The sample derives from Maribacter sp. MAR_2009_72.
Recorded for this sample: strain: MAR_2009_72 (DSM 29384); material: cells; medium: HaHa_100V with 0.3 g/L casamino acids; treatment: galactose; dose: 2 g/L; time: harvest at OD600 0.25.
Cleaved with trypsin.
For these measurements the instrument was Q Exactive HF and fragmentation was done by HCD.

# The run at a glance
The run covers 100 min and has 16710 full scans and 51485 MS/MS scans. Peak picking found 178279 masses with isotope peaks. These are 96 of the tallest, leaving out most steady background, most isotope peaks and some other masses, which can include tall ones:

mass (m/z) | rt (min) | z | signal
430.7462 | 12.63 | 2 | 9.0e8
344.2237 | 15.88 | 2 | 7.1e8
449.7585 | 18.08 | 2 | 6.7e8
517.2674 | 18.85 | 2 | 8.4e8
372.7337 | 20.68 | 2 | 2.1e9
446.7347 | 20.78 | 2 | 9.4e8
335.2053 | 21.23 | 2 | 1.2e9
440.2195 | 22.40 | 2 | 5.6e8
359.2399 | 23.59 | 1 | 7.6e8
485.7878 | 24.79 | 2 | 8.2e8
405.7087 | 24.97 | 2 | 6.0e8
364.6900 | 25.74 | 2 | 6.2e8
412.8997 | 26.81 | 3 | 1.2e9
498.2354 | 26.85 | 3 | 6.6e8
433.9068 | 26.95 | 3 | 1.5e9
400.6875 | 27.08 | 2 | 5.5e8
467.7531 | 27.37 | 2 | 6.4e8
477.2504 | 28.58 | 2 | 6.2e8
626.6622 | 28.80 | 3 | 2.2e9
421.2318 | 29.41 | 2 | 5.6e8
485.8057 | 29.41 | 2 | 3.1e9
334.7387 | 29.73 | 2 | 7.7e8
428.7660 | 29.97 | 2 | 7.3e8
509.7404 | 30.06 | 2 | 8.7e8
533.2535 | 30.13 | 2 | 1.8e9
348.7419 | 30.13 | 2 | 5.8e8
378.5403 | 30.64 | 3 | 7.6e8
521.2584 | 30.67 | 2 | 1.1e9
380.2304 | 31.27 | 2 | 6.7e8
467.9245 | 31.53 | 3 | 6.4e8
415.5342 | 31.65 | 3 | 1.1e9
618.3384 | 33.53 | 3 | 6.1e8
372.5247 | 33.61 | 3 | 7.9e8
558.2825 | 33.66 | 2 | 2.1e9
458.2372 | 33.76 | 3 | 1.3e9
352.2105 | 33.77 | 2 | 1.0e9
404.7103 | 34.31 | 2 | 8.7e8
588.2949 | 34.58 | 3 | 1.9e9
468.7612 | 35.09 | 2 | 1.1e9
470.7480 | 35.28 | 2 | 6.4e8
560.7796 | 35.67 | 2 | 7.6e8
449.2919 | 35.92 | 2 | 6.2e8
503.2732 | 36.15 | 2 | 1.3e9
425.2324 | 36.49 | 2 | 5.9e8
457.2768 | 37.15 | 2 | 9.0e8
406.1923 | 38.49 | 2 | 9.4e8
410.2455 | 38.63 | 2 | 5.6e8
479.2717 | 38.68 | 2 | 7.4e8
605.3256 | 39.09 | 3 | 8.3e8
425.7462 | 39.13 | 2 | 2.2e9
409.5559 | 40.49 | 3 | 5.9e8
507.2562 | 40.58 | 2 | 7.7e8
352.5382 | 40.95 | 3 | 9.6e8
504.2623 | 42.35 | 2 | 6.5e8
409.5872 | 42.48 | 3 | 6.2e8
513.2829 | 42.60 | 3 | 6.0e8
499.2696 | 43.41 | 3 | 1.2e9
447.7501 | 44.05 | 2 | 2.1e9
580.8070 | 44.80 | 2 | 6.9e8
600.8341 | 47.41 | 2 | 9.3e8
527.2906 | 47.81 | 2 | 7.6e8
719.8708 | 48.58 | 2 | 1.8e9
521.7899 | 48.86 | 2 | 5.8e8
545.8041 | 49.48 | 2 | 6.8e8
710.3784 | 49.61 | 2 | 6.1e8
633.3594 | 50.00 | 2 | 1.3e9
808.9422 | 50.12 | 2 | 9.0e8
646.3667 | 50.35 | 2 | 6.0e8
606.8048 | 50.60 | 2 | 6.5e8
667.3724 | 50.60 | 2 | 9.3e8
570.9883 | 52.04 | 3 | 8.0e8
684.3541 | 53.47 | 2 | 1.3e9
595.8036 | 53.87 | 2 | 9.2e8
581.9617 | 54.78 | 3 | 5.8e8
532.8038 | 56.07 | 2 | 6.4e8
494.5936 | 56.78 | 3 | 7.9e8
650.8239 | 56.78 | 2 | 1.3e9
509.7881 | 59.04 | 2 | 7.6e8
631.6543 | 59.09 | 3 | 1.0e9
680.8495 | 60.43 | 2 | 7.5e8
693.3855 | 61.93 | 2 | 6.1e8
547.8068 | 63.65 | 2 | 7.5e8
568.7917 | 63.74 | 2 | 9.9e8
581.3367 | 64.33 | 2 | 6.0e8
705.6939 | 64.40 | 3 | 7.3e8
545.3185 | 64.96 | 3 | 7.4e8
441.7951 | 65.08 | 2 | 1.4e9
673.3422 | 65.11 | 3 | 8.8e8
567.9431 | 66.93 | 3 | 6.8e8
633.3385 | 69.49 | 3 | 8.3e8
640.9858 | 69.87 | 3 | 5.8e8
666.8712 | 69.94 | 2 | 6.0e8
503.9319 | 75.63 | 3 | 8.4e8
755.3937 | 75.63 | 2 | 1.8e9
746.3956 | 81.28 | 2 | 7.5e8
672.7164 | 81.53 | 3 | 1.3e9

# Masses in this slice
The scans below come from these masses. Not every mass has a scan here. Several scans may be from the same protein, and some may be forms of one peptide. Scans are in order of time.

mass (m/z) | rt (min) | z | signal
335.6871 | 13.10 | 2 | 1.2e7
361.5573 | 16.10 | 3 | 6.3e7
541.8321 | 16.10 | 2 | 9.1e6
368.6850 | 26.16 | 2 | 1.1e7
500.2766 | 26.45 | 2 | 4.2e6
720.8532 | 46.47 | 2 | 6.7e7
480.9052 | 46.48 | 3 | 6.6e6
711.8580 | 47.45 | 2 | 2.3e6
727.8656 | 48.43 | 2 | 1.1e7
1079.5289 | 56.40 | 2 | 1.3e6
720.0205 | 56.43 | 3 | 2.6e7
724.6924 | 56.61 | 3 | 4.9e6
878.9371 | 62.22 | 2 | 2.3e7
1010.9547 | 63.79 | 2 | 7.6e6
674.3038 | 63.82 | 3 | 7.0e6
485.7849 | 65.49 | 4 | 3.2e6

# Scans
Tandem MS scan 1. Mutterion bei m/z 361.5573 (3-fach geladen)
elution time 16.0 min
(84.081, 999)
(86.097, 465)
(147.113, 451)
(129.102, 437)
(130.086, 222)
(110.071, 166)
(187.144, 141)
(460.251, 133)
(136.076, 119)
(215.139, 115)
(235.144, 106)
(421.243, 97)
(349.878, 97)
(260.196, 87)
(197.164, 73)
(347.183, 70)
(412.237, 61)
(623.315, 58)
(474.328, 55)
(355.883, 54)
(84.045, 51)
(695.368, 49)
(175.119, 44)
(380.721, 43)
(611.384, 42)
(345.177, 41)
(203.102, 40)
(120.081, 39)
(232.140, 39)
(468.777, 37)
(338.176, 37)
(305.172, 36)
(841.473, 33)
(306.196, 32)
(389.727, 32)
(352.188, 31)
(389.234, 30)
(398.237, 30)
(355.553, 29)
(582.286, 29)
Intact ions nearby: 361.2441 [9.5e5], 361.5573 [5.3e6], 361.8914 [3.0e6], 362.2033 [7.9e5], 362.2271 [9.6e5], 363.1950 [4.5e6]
Marked peaks: 84.045 is immonium E-H2O; 84.081 is immonium K-NH3; 86.097 is immonium L/I; 110.071 is immonium H; 129.102 is y1-H2O; 130.086 is y1-NH3; 147.113 is y1; 187.144 is y3^2; 215.139 is int IT; 260.196 is y2; 305.172 is b5^2; 306.196 is y5^2; 347.183 is b6-NH3^2; 355.553 is p-H2O^3; 355.883 is p-NH3^3; 412.237 is b7^2; 421.243 is y7^2; 468.777 is b8^2; 474.328 is y4; 611.384 is y5; 841.473 is y7
Match: KITEHTIIK - high

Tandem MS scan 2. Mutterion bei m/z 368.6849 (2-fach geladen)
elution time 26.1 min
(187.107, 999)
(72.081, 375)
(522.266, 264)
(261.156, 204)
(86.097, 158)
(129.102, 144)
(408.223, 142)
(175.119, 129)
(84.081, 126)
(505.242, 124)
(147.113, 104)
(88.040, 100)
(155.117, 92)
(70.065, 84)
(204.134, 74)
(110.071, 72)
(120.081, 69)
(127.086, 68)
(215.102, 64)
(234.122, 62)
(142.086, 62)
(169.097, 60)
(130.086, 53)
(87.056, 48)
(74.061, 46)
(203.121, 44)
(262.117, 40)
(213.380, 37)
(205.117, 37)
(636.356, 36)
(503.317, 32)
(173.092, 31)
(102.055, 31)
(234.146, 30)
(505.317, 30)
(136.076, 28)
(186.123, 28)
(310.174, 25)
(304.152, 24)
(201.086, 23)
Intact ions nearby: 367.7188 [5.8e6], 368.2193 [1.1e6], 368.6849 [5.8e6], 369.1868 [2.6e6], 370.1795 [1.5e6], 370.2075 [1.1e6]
Marked peaks: 72.081 is immonium V; 84.081 is immonium K-NH3; 87.056 is immonium N; 88.040 is a1; 120.081 is immonium F; 129.102 is y1-H2O; 130.086 is y1-NH3; 147.113 is y1; 186.123 is y2-H2O; 187.107 is a2; 204.134 is y2; 215.102 is b2; 234.122 is int NF-CO; 261.156 is y3; 262.117 is int NF; 408.223 is y4; 505.242 is y5-NH3; 522.266 is y5
Match: DVNFGGK - fairly high

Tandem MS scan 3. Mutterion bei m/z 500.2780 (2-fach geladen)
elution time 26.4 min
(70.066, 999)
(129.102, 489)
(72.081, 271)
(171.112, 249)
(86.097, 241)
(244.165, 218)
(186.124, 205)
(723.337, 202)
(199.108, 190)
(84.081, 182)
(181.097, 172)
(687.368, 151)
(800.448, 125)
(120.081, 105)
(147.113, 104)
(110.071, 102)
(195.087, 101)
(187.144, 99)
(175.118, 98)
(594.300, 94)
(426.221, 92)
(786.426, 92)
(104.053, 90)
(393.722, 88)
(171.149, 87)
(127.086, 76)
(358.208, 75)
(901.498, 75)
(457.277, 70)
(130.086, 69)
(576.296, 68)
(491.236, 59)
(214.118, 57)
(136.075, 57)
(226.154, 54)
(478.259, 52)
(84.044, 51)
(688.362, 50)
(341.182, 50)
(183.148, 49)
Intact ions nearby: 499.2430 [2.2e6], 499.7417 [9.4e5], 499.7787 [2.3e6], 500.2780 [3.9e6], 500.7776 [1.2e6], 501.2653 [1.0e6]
Marked peaks: 70.066 is immonium P; 72.081 is immonium V; 84.044 is immonium E-H2O; 84.081 is immonium K-NH3; 86.097 is immonium L/I; 129.102 is y1-H2O; 130.086 is y1-NH3; 147.113 is y1; 171.112 is a2; 181.097 is b2-H2O; 186.124 is int VN-CO; 199.108 is b2; 214.118 is int VN; 226.154 is y2-H2O; 244.165 is y2; 341.182 is y3-NH3; 358.208 is y3; 457.277 is y4; 687.368 is y6; 800.448 is y7; 901.498 is y8
Match: PTLTEVNPK with an M+1 precursor - high

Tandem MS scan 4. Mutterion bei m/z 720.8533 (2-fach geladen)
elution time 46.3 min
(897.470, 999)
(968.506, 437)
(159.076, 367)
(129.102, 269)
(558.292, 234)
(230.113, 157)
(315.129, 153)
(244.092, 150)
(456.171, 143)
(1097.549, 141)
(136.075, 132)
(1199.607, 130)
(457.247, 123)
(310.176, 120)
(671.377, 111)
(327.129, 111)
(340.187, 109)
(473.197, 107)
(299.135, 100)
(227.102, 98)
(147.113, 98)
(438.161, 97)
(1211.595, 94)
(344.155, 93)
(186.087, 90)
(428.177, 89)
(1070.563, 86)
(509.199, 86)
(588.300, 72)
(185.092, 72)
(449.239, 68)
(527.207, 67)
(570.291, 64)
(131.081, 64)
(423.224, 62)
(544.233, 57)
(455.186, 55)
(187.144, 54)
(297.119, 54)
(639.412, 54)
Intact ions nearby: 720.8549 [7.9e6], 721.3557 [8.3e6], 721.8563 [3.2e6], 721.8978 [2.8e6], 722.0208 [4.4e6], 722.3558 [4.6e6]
Marked peaks: 129.102 is y1-H2O; 131.081 is a2; 136.075 is immonium Y; 147.113 is y1; 159.076 is b2; 186.087 is int AN; 227.102 is int PE; 230.113 is b3; 244.092 is int NE; 297.119 is int ANE-H2O; 310.176 is y2; 315.129 is int ANE; 327.129 is b4-NH3; 340.187 is int PEI; 344.155 is b4; 449.239 is y7^2; 455.186 is b5-H2O; 456.171 is b5-NH3; 457.247 is y3; 473.197 is b5; 527.207 is b6-NH3; 544.233 is b6; 558.292 is y4; 588.300 is int PEITF; 671.377 is y5; 897.470 is y7; 968.506 is y8; 1097.549 is y9; 1211.595 is y10
Match: TGANEAPEITFYK - high

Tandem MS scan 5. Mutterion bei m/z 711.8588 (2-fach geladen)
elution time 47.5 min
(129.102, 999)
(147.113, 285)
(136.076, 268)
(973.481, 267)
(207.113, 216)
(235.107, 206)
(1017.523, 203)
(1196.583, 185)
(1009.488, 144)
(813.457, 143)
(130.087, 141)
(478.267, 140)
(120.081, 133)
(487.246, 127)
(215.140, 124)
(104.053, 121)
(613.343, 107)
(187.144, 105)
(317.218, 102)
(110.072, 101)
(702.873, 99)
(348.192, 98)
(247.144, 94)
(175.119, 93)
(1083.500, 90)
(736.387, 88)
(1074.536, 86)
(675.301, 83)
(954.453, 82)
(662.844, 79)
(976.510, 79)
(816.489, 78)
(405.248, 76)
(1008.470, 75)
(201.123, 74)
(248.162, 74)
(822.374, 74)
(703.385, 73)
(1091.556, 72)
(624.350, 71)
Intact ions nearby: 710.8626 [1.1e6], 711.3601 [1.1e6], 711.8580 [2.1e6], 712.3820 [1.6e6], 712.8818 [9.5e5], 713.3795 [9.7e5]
Marked peaks: 104.053 is immonium M; 136.076 is immonium Y; 175.119 is y1; 201.123 is b2; 348.192 is y6-NH3^2; 613.343 is y5; 813.457 is y7; 976.510 is y8; 1074.536 is y9-NH3; 1091.556 is y9
Match: LSMDYTVQVNPR - high

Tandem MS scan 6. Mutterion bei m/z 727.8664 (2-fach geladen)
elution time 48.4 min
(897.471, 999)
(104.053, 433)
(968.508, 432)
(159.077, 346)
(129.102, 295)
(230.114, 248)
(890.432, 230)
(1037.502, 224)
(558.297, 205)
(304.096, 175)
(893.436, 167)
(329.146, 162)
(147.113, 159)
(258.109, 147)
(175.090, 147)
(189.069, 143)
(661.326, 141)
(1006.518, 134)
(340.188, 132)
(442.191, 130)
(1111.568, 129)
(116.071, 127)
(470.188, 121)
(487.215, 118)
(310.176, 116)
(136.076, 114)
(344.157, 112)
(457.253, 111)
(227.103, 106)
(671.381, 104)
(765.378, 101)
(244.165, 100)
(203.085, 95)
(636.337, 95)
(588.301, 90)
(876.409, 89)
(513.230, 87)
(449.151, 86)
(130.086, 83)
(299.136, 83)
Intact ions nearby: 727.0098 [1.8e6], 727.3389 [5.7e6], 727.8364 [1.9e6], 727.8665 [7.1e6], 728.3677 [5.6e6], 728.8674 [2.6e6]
Against scan 4, this peptide measures about 14.03 Da heavier. Shared peaks include scan 4's b3, b4, y1, y2, y4, y5, y7 and y8. Moved by the same mass: that scan's b5 to 487.215, y9 to 1111.568.
Marked peaks: 129.102 is y1-H2O; 130.086 is y1-NH3; 136.076 is immonium Y; 147.113 is y1; 159.077 is b2; 227.103 is int PE; 230.114 is b3; 258.109 is int NE[Methyl]; 310.176 is y2; 329.146 is int ANE[Methyl]; 340.188 is int PEI; 344.157 is b4; 470.188 is b5-NH3; 487.215 is b5; 558.297 is y4; 588.301 is int PEITF; 671.381 is y5; 897.471 is y7; 968.508 is y8; 1111.568 is y9
Match: TGANE[Methyl]APEITFYK - fairly high

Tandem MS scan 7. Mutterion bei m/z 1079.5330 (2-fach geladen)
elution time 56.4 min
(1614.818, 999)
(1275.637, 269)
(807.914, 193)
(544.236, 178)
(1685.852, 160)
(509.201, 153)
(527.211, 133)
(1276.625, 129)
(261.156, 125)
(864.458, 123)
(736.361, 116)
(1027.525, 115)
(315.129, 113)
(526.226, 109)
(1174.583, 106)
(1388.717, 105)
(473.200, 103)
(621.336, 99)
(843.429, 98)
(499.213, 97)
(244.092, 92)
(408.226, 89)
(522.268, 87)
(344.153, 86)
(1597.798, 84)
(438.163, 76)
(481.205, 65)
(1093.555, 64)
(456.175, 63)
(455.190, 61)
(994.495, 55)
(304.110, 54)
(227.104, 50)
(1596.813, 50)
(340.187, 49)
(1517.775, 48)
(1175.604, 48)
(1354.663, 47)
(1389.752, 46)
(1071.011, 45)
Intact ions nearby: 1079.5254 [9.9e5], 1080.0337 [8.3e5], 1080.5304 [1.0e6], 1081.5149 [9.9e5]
Relative to scan 4, this peptide measures about 717.36 Da heavier. Recurring here: scan 4's b4, b5 and b6. Moved by the same mass: that scan's y1 to 864.458 (y8 here), y2 to 1027.525 (y9 here), y3 to 1174.583 (y10 here), y4 to 1275.637 (y11 here), y5 to 1388.717 (y12 here).
Marked peaks: 227.104 is int PE; 244.092 is int NE; 261.156 is y3; 315.129 is int ANE; 340.187 is int PEI; 344.153 is b4; 408.226 is y4; 455.190 is b5-H2O; 456.175 is b5-NH3; 473.200 is b5; 522.268 is y5; 526.226 is b6-H2O; 527.211 is b6-NH3; 544.236 is b6; 621.336 is y6; 736.361 is y7; 807.914 is y14^2; 843.429 is y15^2; 864.458 is y8; 1027.525 is y9; 1071.011 is p-NH3^2; 1174.583 is y10; 1275.637 is y11; 1388.717 is y12; 1517.775 is y13; 1596.813 is y14-H2O; 1597.798 is y14-NH3; 1614.818 is y14; 1685.852 is y15
Match: TGANEAPEITFYKDVNFGGK - fairly high

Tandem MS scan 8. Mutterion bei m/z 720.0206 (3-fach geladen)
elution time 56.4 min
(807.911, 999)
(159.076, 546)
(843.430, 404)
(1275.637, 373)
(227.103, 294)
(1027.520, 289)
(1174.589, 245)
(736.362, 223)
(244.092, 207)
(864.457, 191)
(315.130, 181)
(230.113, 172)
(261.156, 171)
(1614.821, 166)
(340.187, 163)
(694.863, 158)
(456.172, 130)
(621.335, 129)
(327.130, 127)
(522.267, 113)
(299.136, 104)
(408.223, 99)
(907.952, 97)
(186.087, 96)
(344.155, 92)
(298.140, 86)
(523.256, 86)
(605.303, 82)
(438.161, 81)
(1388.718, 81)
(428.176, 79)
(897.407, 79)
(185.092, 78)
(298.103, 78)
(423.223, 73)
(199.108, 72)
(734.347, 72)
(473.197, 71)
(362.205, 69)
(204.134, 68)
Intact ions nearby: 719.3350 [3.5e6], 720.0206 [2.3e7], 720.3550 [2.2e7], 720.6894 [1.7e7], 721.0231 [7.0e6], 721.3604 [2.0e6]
Same neutral mass as scan 7, at another charge and at about the same time. The peaks in common include that scan's y8, y9, y10, y11, y12, y14, y14^2 and y15^2.
Marked peaks: 159.076 is b2; 186.087 is int AN; 199.108 is int PE-CO; 204.134 is y2; 227.103 is int PE; 230.113 is b3; 244.092 is int NE; 261.156 is y3; 298.140 is int EAP; 315.130 is int ANE; 327.130 is b4-NH3; 340.187 is int PEI; 344.155 is b4; 362.205 is int ITF; 408.223 is y4; 456.172 is b5-NH3; 473.197 is b5; 522.267 is y5; 621.335 is y6; 694.863 is y12^2; 736.362 is y7; 807.911 is y14^2; 843.430 is y15^2; 864.457 is y8; 907.952 is y16^2; 1027.520 is y9; 1174.589 is y10; 1275.637 is y11; 1388.718 is y12; 1614.821 is y14
Match: TGANEAPEITFYKDVNFGGK - high

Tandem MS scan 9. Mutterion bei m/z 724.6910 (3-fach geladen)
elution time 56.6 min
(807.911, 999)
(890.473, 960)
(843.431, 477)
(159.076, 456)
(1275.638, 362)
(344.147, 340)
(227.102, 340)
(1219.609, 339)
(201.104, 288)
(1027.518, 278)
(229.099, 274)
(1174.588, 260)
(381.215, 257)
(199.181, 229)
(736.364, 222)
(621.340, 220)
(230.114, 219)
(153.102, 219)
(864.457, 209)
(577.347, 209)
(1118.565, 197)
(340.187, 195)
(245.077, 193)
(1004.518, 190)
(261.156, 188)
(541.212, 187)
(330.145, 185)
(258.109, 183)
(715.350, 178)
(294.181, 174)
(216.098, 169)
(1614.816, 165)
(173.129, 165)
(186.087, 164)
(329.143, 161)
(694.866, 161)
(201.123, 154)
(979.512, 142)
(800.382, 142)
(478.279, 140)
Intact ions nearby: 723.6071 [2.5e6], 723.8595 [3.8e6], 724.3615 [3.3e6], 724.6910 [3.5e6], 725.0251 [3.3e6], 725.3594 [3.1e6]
Against scan 7, the neutral mass is about 14.00 Da heavier. The peaks in common include scan 7's y7, y8, y9, y10, y11, y14, y14^2 and y15^2.
Marked peaks: 159.076 is b2; 230.114 is b3; 261.156 is y3; 329.143 is int ANE[Methyl]; 340.187 is int PEI; 621.340 is y6; 694.866 is y12^2; 736.364 is y7; 807.911 is y14^2; 843.431 is y15^2; 864.457 is y8; 1027.518 is y9; 1174.588 is y10; 1275.638 is y11; 1614.816 is y14
Match: TGANE[Methyl]APEITFYKDVNFGGK - fairly high

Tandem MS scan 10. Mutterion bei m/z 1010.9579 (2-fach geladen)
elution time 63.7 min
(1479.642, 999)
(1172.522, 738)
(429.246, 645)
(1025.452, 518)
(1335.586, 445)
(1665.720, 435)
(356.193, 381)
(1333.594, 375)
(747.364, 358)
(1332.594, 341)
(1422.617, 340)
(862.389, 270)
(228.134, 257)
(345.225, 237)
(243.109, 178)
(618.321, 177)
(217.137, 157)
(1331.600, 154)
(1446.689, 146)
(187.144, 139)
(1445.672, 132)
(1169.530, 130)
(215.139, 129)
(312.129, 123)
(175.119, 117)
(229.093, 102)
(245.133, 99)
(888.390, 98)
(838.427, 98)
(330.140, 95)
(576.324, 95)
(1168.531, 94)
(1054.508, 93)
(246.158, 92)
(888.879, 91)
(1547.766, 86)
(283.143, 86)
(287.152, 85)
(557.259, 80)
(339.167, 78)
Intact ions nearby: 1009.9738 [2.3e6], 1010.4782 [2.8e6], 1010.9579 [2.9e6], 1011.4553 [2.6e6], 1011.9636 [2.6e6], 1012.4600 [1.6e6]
Marked peaks: 175.119 is y1; 228.134 is b2; 243.109 is int NQ; 246.158 is y2; 339.167 is b3-NH3; 345.225 is y3; 356.193 is b3; 618.321 is y6; 747.364 is y7; 862.389 is y8; 888.390 is y15-H2O^2; 888.879 is y15-NH3^2; 1025.452 is y9; 1172.522 is y10; 1335.586 is y11; 1422.617 is y12; 1479.642 is y13; 1665.720 is y14
Match: LNQWGSYFYDESADVAR - high

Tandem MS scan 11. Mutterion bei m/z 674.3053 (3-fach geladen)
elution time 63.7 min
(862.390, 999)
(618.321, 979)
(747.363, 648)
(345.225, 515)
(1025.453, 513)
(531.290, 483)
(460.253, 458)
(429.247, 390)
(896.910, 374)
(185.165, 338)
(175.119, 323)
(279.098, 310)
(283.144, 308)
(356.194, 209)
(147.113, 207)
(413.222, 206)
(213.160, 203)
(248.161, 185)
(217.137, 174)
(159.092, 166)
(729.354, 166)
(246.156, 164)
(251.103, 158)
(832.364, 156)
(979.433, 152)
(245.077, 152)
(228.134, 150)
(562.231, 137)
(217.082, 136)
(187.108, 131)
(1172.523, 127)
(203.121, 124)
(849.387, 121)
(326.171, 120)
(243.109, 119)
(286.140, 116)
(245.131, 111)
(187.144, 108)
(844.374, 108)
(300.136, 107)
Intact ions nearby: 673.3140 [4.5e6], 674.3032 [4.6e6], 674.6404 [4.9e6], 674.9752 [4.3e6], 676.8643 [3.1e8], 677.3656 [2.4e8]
Same neutral mass as scan 10, at another charge and at about the same time. Recurring here: that scan's y1, y2, y3, y6, y7, y8, y9 and y10.
Marked peaks: 159.092 is immonium W; 175.119 is y1; 217.082 is int ES; 228.134 is b2; 243.109 is int NQ; 245.077 is int DE; 246.156 is y2; 251.103 is int SY; 279.098 is int YD; 286.140 is int ADV; 345.225 is y3; 356.194 is b3; 460.253 is y4; 531.290 is y5; 618.321 is y6; 729.354 is y7-H2O; 747.363 is y7; 832.364 is b7-NH3; 844.374 is y8-H2O; 849.387 is b7; 862.390 is y8; 979.433 is b8-NH3; 1025.453 is y9; 1172.523 is y10
Match: LNQWGSYFYDESADVAR - high

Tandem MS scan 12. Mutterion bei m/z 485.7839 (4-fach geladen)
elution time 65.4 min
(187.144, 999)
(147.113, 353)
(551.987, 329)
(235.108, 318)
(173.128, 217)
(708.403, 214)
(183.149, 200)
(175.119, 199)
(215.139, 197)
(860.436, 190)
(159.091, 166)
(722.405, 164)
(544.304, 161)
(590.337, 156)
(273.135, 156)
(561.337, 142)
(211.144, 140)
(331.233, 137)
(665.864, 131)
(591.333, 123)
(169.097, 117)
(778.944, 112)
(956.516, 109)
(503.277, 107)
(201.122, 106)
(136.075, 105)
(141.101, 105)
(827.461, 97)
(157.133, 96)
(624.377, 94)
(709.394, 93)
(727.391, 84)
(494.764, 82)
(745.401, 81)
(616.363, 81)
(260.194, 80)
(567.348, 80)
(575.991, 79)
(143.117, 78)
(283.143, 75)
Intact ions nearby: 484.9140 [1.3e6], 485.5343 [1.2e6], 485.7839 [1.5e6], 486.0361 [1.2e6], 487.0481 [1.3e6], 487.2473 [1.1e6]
Marked peaks: 141.101 is int AP-CO; 147.113 is y1; 169.097 is int AP; 183.149 is int PI-CO; 187.144 is a2; 211.144 is int PI; 215.139 is b2; 260.194 is y2; 331.233 is y3; 494.764 is y9^2; 503.277 is y5; 544.304 is y10^2; 551.987 is y15^3; 567.348 is int PILKD; 616.363 is y6; 665.864 is y12^2; 722.405 is y13^2; 727.391 is y7-H2O; 745.401 is y7; 778.944 is y14^2; 827.461 is y15^2; 860.436 is y8
Match: TLAPILKDVKDELGDAIK with an M+1 precursor - high

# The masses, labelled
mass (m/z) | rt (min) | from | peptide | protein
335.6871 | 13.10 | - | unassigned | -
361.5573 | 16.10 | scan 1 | KITEHTIIK | -
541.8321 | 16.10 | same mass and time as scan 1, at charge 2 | KITEHTIIK | -
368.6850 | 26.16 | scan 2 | DVNFGGK | DUF2911 domain-containing protein (A0A1H4NY75)
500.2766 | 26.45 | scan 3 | PTLTEVNPK with an M+1 precursor | -
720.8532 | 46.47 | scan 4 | TGANEAPEITFYK | DUF2911 domain-containing protein (A0A1H4NY75)
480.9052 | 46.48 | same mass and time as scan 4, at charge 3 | TGANEAPEITFYK | DUF2911 domain-containing protein (A0A1H4NY75)
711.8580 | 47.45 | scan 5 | LSMDYTVQVNPR | -
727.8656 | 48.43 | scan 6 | TGANE[Methyl]APEITFYK | DUF2911 domain-containing protein (A0A1H4NY75)
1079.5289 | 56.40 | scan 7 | TGANEAPEITFYKDVNFGGK | DUF2911 domain-containing protein (A0A1H4NY75)
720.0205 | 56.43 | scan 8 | TGANEAPEITFYKDVNFGGK | DUF2911 domain-containing protein (A0A1H4NY75)
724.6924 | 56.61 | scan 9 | TGANE[Methyl]APEITFYKDVNFGGK | DUF2911 domain-containing protein (A0A1H4NY75)
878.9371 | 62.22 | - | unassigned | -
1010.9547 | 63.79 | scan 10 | LNQWGSYFYDESADVAR | DUF2911 domain-containing protein (A0A1H4NY75)
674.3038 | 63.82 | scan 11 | LNQWGSYFYDESADVAR | DUF2911 domain-containing protein (A0A1H4NY75)
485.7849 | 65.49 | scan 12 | TLAPILKDVKDELGDAIK with an M+1 precursor | -

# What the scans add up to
- Scans 2, 4, 6, 7, 8, 9, 10 and 11: 4 peptides of DUF2911 domain-containing protein (SAMN05192540_2098, A0A1H4NY75, Maribacter dokdonensis). These scans cover residues 75-94 and 120-136 of its 179 residues.